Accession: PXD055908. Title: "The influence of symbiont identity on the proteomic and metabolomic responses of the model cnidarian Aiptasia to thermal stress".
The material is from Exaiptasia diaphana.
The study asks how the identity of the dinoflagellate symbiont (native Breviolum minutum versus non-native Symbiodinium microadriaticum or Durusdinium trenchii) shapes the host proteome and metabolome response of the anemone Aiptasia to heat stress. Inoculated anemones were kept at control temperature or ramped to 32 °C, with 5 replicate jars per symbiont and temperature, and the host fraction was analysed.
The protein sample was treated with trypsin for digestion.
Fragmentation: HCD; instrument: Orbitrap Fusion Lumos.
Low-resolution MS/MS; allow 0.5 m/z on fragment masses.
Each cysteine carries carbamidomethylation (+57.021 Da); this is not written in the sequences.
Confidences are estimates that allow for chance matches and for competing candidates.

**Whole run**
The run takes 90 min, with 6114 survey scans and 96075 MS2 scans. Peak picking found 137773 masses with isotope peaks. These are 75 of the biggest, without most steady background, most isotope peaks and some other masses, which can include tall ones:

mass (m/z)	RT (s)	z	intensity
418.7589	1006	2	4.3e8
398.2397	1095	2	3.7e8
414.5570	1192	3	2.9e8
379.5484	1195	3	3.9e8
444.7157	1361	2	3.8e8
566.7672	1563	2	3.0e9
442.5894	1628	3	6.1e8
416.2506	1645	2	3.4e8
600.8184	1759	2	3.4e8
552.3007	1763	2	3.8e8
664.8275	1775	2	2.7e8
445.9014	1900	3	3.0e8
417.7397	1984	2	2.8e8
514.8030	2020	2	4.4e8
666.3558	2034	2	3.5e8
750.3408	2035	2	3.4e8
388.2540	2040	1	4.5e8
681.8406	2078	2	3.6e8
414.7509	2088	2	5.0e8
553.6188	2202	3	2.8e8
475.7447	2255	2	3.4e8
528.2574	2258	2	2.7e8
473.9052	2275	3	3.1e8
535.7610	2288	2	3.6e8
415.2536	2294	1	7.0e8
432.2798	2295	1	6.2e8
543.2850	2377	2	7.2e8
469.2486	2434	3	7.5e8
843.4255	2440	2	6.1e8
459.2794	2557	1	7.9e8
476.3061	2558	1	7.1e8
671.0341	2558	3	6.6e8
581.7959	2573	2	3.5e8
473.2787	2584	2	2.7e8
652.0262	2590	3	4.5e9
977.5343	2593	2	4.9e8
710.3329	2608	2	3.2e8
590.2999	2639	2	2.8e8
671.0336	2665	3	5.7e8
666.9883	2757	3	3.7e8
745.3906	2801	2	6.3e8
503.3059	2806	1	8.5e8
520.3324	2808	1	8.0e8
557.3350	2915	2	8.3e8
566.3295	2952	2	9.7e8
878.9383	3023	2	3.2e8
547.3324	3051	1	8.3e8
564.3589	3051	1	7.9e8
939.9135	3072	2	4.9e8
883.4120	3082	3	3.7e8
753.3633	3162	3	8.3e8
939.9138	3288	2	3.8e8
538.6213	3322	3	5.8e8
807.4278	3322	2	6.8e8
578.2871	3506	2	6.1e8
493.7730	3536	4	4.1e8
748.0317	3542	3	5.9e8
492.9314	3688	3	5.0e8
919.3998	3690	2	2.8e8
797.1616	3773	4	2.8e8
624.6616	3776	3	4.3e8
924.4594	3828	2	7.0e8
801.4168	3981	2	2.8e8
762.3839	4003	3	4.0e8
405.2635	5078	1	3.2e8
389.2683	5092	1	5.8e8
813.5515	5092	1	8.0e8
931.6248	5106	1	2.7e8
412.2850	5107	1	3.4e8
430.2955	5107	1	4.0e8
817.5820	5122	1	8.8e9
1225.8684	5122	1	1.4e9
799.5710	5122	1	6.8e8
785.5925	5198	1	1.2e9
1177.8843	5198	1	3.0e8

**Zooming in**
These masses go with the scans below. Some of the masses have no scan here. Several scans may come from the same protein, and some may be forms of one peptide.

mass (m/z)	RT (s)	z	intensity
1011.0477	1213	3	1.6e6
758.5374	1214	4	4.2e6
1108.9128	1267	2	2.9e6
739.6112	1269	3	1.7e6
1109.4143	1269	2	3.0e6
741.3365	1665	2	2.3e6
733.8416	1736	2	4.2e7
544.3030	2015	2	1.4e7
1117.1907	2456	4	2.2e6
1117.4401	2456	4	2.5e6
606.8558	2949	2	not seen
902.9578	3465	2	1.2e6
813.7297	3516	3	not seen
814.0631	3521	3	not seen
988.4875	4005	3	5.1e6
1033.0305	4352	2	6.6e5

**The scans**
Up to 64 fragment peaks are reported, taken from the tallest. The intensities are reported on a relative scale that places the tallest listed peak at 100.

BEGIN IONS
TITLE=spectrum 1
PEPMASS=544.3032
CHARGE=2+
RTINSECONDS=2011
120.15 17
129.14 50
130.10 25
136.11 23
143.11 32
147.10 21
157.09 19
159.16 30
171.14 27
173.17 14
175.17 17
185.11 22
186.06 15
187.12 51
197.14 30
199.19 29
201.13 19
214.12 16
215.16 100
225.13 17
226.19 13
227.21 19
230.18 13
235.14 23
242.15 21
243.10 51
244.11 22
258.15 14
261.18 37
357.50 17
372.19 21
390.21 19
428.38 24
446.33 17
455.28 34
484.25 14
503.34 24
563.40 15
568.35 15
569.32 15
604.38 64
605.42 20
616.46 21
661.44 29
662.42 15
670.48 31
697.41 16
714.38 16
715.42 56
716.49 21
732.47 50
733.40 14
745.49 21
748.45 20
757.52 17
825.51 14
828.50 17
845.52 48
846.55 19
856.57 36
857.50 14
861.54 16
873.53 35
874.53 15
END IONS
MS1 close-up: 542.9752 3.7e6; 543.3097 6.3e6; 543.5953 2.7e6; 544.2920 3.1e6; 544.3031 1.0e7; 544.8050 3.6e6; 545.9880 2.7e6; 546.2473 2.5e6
Assignments:
mz,ion
147.10,y(1)
261.18,y(2)
390.21,y(3)
503.34,y(4)
604.38,y(5)
732.47,y(6)
845.52,y(7)
243.10,b(2)
484.25,b(4)
129.14,y(1)-H2O
372.19,y(3)-H2O
714.38,y(6)-H2O
828.50,y(7)-NH3
225.13,b(2)-H2O
568.35,b(5)-NH3
215.16,a(2)
605.42,y(5) isotope
733.40,y(6) isotope
846.55,y(7) isotope
Likeliest peptide: ELIQTLENK [0.99]

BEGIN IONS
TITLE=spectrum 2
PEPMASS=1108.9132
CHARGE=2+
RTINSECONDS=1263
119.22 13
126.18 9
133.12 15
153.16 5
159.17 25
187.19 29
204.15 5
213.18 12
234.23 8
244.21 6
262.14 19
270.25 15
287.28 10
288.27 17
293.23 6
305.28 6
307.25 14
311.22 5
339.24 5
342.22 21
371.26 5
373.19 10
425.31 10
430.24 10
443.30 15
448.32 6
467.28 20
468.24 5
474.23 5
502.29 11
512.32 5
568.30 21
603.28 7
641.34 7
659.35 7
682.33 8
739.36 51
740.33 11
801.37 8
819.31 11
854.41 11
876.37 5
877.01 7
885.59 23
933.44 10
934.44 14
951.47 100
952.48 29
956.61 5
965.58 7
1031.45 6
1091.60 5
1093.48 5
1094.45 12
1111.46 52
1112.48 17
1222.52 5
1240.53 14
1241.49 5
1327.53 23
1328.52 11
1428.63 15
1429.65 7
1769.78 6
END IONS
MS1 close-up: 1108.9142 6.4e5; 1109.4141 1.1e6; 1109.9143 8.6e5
Assignments:
mz,ion
307.25,y(2)
467.28,y(3)
568.30,y(4)
682.33,y(5)
739.36,y(6)
854.41,y(7)
951.47,y(8)
1111.46,y(9)
1240.53,y(10)
1327.53,y(11)
1428.63,y(12)
1769.78,y(15)
885.59,y(15)++
965.58,y(16)++
187.19,b(2)
288.27,b(3)
448.32,b(4)
933.44,y(8)-H2O
934.44,y(8)-NH3
1093.48,y(9)-H2O
1094.45,y(9)-NH3
1222.52,y(10)-H2O
876.37,y(15)-H2O++
956.61,y(16)-H2O++
270.25,b(3)-H2O
430.24,b(4)-H2O
159.17,a(2)
468.24,y(3) isotope
740.33,y(6) isotope
952.48,y(8) isotope
1112.48,y(9) isotope
1241.49,y(10) isotope
1328.52,y(11) isotope
1429.65,y(12) isotope
Likeliest peptide: SVTCPDETSECPDGNTCCK [0.99]

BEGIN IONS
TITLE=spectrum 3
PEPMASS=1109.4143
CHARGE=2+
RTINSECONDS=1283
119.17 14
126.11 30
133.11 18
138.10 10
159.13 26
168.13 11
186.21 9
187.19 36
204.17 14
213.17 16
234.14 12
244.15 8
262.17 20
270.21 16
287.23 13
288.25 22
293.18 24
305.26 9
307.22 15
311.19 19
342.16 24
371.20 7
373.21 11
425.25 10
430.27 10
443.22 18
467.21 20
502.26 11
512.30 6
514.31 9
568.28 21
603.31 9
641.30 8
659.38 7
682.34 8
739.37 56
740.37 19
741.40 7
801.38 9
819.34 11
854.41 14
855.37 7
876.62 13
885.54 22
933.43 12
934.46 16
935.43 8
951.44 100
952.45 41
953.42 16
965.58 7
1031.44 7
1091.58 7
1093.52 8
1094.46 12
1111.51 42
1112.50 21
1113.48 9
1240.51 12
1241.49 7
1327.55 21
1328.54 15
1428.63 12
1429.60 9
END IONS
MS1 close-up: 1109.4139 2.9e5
Assignments:
mz,ion
307.22,y(2)
467.21,y(3)
568.28,y(4)
682.34,y(5)
739.37,y(6)
854.41,y(7)
951.44,y(8)
1111.51,y(9)
1240.51,y(10)
1327.55,y(11)
1428.63,y(12)
885.54,y(15)++
965.58,y(16)++
187.19,b(2)
288.25,b(3)
933.43,y(8)-H2O
934.46,y(8)-NH3
1094.46,y(9)-NH3
270.21,b(3)-H2O
430.27,b(4)-H2O
159.13,a(2)
740.37,y(6) isotope
855.37,y(7) isotope
935.43,y(8)-NH3 isotope
952.45,y(8) isotope
1112.50,y(9) isotope
1241.49,y(10) isotope
1328.54,y(11) isotope
1429.60,y(12) isotope
Likeliest peptide: SVTCPDETSECPDGNTCCK isolated at M+1 [0.99]

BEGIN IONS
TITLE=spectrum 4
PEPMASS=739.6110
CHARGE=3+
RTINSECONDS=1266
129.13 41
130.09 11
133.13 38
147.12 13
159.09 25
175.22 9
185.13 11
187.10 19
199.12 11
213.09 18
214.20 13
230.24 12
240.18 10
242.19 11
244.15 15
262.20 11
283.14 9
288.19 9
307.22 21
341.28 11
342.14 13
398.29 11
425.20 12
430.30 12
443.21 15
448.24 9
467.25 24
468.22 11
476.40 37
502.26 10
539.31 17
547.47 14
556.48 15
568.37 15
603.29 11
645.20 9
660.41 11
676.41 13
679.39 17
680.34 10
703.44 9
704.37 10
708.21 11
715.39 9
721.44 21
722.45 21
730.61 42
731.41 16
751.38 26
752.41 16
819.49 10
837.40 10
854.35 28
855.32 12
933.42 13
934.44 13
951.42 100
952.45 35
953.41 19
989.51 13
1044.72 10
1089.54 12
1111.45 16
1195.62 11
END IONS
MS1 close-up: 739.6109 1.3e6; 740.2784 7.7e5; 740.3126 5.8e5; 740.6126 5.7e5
Same neutral mass as scan 2, in a different charge state and at about the same time. The peaks in common include that scan's b(3), b(4), y(2), y(3), y(4), y(7), y(8) and y(9).
Assignments:
mz,ion
147.12,y(1)
307.22,y(2)
467.25,y(3)
568.37,y(4)
854.35,y(7)
951.42,y(8)
476.40,y(8)++
1111.45,y(9)
556.48,y(9)++
187.10,b(2)
288.19,b(3)
448.24,b(4)
660.41,b(6)
129.13,y(1)-H2O
933.42,y(8)-H2O
159.09,a(2)
855.32,y(7) isotope
952.45,y(8) isotope
Likeliest peptide: SVTCPDETSECPDGNTCCK [0.99]

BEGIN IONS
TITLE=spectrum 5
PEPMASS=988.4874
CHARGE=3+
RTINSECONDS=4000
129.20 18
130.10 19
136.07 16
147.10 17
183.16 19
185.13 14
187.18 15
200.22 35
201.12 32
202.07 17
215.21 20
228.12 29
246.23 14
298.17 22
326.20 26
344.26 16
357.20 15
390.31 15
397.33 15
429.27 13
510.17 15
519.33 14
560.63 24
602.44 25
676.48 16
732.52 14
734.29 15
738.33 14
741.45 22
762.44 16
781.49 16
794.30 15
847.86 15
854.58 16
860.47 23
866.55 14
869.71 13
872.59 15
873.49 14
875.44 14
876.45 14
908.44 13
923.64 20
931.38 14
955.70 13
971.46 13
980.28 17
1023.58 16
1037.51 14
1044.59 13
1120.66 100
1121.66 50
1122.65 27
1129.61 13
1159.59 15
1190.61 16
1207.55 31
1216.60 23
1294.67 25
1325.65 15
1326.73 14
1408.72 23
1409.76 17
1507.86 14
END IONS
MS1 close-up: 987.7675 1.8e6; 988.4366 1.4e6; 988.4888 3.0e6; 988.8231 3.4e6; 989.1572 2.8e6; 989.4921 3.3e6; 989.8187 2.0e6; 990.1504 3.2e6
Assignments:
mz,ion
147.10,y(1)
246.23,y(2)
602.44,y(5)
860.47,y(7)
1023.58,y(8)
1120.66,y(9)
1207.55,y(10)
1294.67,y(11)
1408.72,y(12)
1507.86,y(13)
215.21,b(2)
344.26,b(3)
872.59,b(8)
1044.59,b(10)
1159.59,b(11)
129.20,y(1)-H2O
130.10,y(1)-NH3
1190.61,y(10)-NH3
1037.51,y(19)-H2O++
326.20,b(3)-H2O
741.45,b(7)-H2O
1325.65,b(13)-H2O
187.18,a(2)
429.27,a(4)
854.58,y(15)++ or b(8)-H2O
136.07,imm(Y)
1121.66,y(9) isotope
1326.73,b(13)-H2O isotope
1409.76,y(12) isotope
Likeliest peptide: ITEINSTLGDDPSLVNSSPYEEGWIVK [0.99]

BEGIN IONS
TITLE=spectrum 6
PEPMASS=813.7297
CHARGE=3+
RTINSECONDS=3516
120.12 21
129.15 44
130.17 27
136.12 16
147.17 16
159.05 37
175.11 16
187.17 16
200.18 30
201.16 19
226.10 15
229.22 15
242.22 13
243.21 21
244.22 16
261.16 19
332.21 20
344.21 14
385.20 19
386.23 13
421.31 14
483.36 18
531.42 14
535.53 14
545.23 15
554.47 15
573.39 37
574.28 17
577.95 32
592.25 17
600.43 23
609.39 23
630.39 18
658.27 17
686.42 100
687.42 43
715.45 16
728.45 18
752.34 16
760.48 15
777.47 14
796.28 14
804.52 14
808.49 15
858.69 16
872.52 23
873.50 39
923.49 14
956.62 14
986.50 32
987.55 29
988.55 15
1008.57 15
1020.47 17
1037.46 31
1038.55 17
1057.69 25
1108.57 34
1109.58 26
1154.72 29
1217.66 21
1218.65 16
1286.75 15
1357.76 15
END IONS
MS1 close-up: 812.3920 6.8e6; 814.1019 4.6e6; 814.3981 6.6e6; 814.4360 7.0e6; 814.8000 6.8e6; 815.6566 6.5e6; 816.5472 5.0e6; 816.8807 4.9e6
Assignments:
mz,ion
147.17,y(1)
261.16,y(2)
332.21,y(3)
808.49,y(7)
923.49,y(8)
1037.46,y(9)
1108.57,y(10)
573.39,b(6)
686.42,b(7)
872.52,b(8)
1217.66,b(11)
129.15,y(1)-H2O
243.21,y(2)-H2O
1020.47,y(9)-NH3
600.43,b(11)-H2O++
609.39,y(5) or b(11)++
136.12,imm(Y)
159.05,imm(W)
574.28,b(6) isotope
687.42,b(7) isotope
1109.58,y(10) isotope
1218.65,b(11) isotope
Likeliest peptide: HGAPPLIWDTELANDAQNYANK isolated at M+1 [0.99]

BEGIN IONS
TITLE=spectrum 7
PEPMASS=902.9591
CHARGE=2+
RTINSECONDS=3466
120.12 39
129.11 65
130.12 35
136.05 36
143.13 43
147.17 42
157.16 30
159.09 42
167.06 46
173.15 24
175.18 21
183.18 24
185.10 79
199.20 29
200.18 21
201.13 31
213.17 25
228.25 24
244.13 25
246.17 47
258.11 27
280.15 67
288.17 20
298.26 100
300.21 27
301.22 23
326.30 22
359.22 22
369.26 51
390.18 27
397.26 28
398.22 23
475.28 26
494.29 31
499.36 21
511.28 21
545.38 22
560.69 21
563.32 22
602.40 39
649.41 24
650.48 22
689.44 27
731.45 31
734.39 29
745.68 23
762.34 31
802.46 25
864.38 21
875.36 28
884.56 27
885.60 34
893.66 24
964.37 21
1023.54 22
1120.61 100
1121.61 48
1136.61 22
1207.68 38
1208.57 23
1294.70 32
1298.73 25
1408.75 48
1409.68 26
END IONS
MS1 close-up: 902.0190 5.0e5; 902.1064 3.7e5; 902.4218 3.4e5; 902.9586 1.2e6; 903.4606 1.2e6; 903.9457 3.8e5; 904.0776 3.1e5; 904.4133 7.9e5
Against scan 5, the neutral mass is about 1158.54 Da lighter. The peaks in common include scan 5's y(1), y(2), y(5), y(8), y(9), y(10), y(11) and y(12).
Assignments:
mz,ion
147.17,y(1)
246.17,y(2)
359.22,y(3)
545.38,y(4)
602.40,y(5)
731.45,y(6)
1023.54,y(8)
1120.61,y(9)
1207.68,y(10)
1294.70,y(11)
1408.75,y(12)
185.10,b(2)
298.26,b(3)
397.26,b(4)
511.28,b(5)
129.11,y(1)-H2O
228.25,y(2)-H2O
167.06,b(2)-H2O
280.15,b(3)-H2O
494.29,b(5)-NH3
157.16,a(2)
369.26,a(4)
136.05,imm(Y)
159.09,imm(W)
1121.61,y(9) isotope
1208.57,y(10) isotope
1409.68,y(12) isotope
Likeliest peptide: PSLVNSSPYEEGWIVK [0.99]

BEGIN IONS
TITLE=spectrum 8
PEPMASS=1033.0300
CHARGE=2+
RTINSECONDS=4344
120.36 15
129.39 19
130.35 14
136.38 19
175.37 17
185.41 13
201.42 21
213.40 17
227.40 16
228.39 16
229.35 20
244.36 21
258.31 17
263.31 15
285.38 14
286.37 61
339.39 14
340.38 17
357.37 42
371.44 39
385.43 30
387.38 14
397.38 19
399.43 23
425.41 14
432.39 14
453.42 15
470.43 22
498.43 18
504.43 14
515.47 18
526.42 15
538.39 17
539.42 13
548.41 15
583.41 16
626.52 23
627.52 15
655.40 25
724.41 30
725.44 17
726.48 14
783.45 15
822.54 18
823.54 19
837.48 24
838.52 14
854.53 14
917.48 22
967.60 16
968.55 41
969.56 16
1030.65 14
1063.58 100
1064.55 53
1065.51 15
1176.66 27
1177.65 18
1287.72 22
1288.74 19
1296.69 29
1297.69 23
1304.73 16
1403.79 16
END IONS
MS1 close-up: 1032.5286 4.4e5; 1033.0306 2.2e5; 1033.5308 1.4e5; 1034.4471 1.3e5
Assignments:
mz,ion
538.39,y(4)
724.41,y(6)
837.48,y(7)
1063.58,y(9)
1176.66,y(10)
1304.73,y(11)
1403.79,y(12)
286.37,b(3)
399.43,b(4)
498.43,b(5)
1287.72,y(11)-NH3
258.31,a(3)
470.43,a(5)
725.44,y(6) isotope
838.52,y(7) isotope
1064.55,y(9) isotope
1177.65,y(10) isotope
1288.74,y(11)-NH3 isotope
Likeliest peptide: LGDIVYVQLPEIGEEFDK isolated at M+1 [0.99]

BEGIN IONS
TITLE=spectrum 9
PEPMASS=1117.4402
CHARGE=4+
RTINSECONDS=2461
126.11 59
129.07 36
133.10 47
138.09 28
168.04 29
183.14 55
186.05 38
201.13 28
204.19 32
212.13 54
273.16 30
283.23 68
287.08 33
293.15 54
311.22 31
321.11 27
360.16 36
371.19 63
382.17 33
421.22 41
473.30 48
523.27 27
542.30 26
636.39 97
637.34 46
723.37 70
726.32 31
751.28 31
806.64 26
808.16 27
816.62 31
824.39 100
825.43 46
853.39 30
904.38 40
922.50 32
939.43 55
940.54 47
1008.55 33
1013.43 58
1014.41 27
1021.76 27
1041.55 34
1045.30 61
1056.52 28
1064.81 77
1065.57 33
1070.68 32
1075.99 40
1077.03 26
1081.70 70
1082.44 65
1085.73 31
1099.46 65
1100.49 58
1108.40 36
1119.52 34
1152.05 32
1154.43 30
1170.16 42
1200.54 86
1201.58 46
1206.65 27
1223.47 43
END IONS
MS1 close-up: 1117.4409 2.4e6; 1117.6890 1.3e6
Assignments:
mz,ion
421.22,y(3)
723.37,y(7)
824.39,y(8)
939.43,y(9)
1099.46,y(10)
1200.54,y(11)
1170.16,y(20)++
1081.70,y(28)+++
201.13,b(2)
473.30,b(5)
853.39,b(8)
1013.43,b(9)
183.14,b(2)-H2O
636.39,b(6) or y(6)
825.43,y(8) isotope
1014.41,b(9) isotope
1201.58,y(11) isotope
Likeliest peptide: LSSGQYGCCPLPNAVCCSDHIHCCPNGYTCDTSGGTCNK isolated at M+2 [0.80]; alternatively LSSGQYGCCPLPNAVCCSDHIHCCPN[+0.9840]GYTCDTSGGTCNK isolated at M+1 [0.10]
A deamidated peptide is hard to tell from a heavier isotope of the unmodified one.

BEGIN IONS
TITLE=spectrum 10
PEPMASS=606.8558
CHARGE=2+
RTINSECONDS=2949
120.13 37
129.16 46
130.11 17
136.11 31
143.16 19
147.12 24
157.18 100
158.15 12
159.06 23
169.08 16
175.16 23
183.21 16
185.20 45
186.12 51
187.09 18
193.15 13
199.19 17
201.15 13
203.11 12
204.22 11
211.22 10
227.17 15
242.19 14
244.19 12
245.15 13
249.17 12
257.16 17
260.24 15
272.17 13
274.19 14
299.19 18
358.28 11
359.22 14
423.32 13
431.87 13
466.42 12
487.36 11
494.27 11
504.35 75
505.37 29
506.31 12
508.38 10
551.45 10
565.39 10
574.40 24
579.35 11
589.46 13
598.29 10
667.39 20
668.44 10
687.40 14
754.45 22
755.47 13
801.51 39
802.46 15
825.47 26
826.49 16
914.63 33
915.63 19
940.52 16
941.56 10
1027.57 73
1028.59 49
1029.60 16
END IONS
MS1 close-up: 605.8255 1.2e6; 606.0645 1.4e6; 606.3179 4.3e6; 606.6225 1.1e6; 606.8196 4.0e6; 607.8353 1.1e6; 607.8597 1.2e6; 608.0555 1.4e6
Assignments:
mz,ion
175.16,y(1)
359.22,y(3)
487.36,y(4)
574.40,y(5)
687.40,y(6)
801.51,y(7)
914.63,y(8)
1027.57,y(9)
186.12,b(2)
299.19,b(3)
157.18,y(1)-H2O
169.08,b(2)-NH3
508.38,b(5)-H2O
802.46,y(7) isotope
915.63,y(8) isotope
1028.59,y(9) isotope
Likeliest peptide: GQILNLSQALR [0.99]

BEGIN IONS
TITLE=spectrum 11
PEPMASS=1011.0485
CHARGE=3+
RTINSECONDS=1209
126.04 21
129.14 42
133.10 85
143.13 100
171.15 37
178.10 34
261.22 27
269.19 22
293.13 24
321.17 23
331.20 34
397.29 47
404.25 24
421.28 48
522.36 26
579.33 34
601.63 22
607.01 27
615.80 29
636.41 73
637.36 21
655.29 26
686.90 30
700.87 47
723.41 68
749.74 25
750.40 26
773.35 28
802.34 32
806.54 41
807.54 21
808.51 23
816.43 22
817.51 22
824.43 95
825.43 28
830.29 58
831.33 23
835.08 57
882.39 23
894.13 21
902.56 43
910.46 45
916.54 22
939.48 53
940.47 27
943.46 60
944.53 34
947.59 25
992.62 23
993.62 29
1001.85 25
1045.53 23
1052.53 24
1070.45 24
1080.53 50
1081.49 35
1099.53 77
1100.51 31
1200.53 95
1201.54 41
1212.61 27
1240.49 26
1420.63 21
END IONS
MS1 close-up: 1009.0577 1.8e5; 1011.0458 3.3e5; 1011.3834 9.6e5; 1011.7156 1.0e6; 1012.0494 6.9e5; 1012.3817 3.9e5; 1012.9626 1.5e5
Assignments:
mz,ion
261.22,y(2)
421.28,y(3)
522.36,y(4)
579.33,y(5)
636.41,y(6)
723.41,y(7)
824.43,y(8)
939.48,y(9)
1099.53,y(10)
1200.53,y(11)
1420.63,y(13)
816.43,y(15)++
171.15,b(2)
331.20,b(3)
830.29,b(7)
943.46,b(8)
1080.53,b(9)
1240.49,b(10)
700.87,b(11)++
806.54,b(13)++
835.08,b(14)++
916.54,b(15)++
129.14,y(1)-H2O
404.25,y(3)-NH3
143.13,a(2)
1052.53,a(9)
637.36,y(6) isotope
825.43,y(8) isotope
831.33,b(7) isotope
940.47,y(9) isotope
944.53,b(8) isotope
1081.49,b(9) isotope
1100.51,y(10) isotope
1201.54,y(11) isotope
Likeliest peptide: AVCCSDHIHCCPNGYTCDTSGGTCNK [0.99]

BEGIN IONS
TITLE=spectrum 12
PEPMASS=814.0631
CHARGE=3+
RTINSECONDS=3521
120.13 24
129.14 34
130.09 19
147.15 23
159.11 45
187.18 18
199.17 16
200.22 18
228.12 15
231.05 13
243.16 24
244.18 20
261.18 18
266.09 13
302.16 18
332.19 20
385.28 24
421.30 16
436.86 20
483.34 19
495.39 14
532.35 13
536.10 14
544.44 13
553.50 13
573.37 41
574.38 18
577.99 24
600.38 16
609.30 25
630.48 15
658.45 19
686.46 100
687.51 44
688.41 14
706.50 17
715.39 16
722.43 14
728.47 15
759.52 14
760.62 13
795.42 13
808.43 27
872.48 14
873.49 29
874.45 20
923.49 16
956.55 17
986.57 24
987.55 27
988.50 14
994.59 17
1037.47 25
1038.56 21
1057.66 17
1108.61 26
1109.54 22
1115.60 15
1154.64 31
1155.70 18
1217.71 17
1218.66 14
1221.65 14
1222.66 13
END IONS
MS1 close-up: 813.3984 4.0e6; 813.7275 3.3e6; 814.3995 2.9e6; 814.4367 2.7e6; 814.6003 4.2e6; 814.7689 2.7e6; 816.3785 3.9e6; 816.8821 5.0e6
Assignments:
mz,ion
147.15,y(1)
261.18,y(2)
332.19,y(3)
495.39,y(4)
609.30,y(5)
808.43,y(7)
923.49,y(8)
1037.47,y(9)
1108.61,y(10)
1221.65,y(11)
266.09,b(3)
573.37,b(6)
686.46,b(7)
872.48,b(8)
436.86,b(8)++
987.55,b(9)
1217.71,b(11)
129.14,y(1)-H2O
243.16,y(2)-H2O
600.38,b(11)-H2O++
658.45,a(7)
159.11,imm(W)
574.38,b(6) isotope
687.51,b(7) isotope
988.50,b(9) isotope
1109.54,y(10) isotope
1218.66,b(11) isotope
1222.66,y(11) isotope
Likeliest peptide: HGAPPLIWDTELANDAQNYANK isolated at M+2 [0.99]

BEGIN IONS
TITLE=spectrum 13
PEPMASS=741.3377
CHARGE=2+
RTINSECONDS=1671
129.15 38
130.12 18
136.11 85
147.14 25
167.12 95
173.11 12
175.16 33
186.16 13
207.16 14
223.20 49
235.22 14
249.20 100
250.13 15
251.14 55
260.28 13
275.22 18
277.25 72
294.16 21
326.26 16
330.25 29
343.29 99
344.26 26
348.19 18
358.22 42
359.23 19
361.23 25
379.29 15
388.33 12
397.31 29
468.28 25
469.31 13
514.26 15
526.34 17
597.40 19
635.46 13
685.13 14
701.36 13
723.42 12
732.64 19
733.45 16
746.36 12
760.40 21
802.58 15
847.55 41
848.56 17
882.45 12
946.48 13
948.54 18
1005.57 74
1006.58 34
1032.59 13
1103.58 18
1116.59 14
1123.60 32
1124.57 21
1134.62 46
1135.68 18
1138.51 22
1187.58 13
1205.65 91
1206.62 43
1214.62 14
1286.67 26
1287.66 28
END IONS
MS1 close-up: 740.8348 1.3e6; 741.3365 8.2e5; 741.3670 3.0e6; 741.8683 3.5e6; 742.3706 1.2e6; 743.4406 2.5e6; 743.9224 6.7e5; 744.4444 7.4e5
Assignments: none made
Likeliest peptide: unidentified

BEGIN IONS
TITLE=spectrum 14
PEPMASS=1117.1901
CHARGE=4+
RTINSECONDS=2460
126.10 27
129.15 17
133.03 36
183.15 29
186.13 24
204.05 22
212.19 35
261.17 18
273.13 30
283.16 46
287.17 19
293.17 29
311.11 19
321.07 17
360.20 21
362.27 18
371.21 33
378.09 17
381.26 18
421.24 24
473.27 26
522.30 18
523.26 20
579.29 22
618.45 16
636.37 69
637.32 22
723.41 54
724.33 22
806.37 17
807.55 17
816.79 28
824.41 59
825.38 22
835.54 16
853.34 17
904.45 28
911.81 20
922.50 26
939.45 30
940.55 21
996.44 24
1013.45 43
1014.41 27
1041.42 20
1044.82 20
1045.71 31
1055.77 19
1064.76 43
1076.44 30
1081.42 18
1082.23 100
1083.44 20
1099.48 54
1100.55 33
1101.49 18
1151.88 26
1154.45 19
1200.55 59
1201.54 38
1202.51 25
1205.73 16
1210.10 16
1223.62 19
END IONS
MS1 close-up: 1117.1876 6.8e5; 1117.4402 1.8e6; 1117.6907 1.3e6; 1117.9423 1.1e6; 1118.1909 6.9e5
Assignments:
mz,ion
261.17,y(2)
421.24,y(3)
522.30,y(4)
579.29,y(5)
723.41,y(7)
362.27,y(7)++
824.41,y(8)
939.45,y(9)
1099.48,y(10)
1200.55,y(11)
473.27,b(5)
853.34,b(8)
1013.45,b(9)
1223.62,b(11)
129.15,y(1)-H2O
806.37,y(8)-H2O
1081.42,y(10)-H2O
183.15,b(2)-H2O
996.44,b(9)-NH3
618.45,b(6)-H2O or y(6)-H2O
636.37,y(6) or b(6)
724.33,y(7) isotope
825.38,y(8) isotope
940.55,y(9) isotope
1014.41,b(9) isotope
1100.55,y(10) isotope
1201.54,y(11) isotope
Likeliest peptide: LSSGQYGCCPLPNAVCCSDHIHCCPNGYTCDTSGGTCNK isolated at M+1 [0.85]

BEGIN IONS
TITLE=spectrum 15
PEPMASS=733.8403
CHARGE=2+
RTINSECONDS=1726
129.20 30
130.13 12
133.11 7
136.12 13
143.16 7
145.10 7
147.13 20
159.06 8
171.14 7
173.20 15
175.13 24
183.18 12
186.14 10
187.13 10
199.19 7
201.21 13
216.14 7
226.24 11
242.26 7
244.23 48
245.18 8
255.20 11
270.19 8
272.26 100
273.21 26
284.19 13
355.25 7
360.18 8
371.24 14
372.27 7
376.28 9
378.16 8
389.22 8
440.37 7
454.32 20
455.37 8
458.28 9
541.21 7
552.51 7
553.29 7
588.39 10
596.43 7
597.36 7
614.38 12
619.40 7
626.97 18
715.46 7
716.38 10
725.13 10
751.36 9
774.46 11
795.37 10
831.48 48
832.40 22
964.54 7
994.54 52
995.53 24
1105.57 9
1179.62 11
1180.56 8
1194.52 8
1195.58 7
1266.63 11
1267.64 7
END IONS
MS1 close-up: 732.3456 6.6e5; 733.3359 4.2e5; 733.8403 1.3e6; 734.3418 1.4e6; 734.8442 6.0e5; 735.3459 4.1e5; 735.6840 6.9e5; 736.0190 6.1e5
Assignments:
mz,ion
147.13,y(1)
244.23,y(2)
454.32,y(4)
614.38,y(5)
774.46,y(6)
831.48,y(7)
994.54,y(8)
1179.62,y(10)
1266.63,y(11)
201.21,b(2)
129.20,y(1)-H2O
226.24,y(2)-H2O
596.43,y(5)-H2O
597.36,y(5)-NH3
1105.57,y(9)-NH3
183.18,b(2)-H2O
270.19,b(3)-H2O
619.40,b(6)-NH3
173.20,a(2)
725.13,parent-H2O++
136.12,imm(Y)
832.40,y(7) isotope
995.53,y(8) isotope
1180.56,y(10) isotope
1267.64,y(11) isotope
Likeliest peptide: LSSGQYGCCPLPK [0.99]

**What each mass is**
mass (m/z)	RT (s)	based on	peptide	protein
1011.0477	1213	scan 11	AVCCSDHIHCCPNGYTCDTSGGTCNK	Granulins domain-containing protein (A0A913XMX2)
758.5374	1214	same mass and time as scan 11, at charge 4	AVCCSDHIHCCPNGYTCDTSGGTCNK	Granulins domain-containing protein (A0A913XMX2)
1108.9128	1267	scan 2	SVTCPDETSECPDGNTCCK	Granulins domain-containing protein (A0A913XMX2)
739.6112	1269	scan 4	SVTCPDETSECPDGNTCCK	Granulins domain-containing protein (A0A913XMX2)
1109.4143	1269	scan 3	SVTCPDETSECPDGNTCCK isolated at M+1	Granulins domain-containing protein (A0A913XMX2)
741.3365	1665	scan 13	no label	-
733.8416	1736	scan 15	LSSGQYGCCPLPK	Granulins domain-containing protein (A0A913XMX2)
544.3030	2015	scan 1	ELIQTLENK	ZZ-type domain-containing protein (A0A913X9F1)
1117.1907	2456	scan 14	LSSGQYGCCPLPNAVCCSDHIHCCPNGYTCDTSGGTCNK isolated at M+1	Granulins domain-containing protein (A0A913XMX2)
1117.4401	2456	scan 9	LSSGQYGCCPLPNAVCCSDHIHCCPNGYTCDTSGGTCNK isolated at M+2 (uncertain)	Granulins domain-containing protein (A0A913XMX2)
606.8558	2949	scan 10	GQILNLSQALR	Phosphatidylinositol 4-kinase type 2 (A0A913X7W3)
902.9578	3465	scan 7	PSLVNSSPYEEGWIVK	Glycine cleavage system H protein (A0A913X2G8)
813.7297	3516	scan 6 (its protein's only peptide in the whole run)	HGAPPLIWDTELANDAQNYANK isolated at M+1	SCP domain-containing protein (A0A913XXE3) (rests on one peptide)
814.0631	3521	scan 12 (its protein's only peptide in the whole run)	HGAPPLIWDTELANDAQNYANK isolated at M+2	SCP domain-containing protein (A0A913XXE3) (rests on one peptide)
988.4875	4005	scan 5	ITEINSTLGDDPSLVNSSPYEEGWIVK	Glycine cleavage system H protein (A0A913X2G8)
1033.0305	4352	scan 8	LGDIVYVQLPEIGEEFDK isolated at M+1	Glycine cleavage system H protein (A0A913X2G8)

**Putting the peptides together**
- Scans 2, 3, 4, 9, 11, 14 and 15: 4 peptides of Granulins domain-containing protein (A0A913XMX2). These scans cover residues 115-153, 190-228 and 246-264 of its 631 residues.
- Scans 5, 7 and 8: 3 peptides of Glycine cleavage system H protein (A0A913X2G8). These scans cover residues 74-91 and 115-141 of its 167 residues.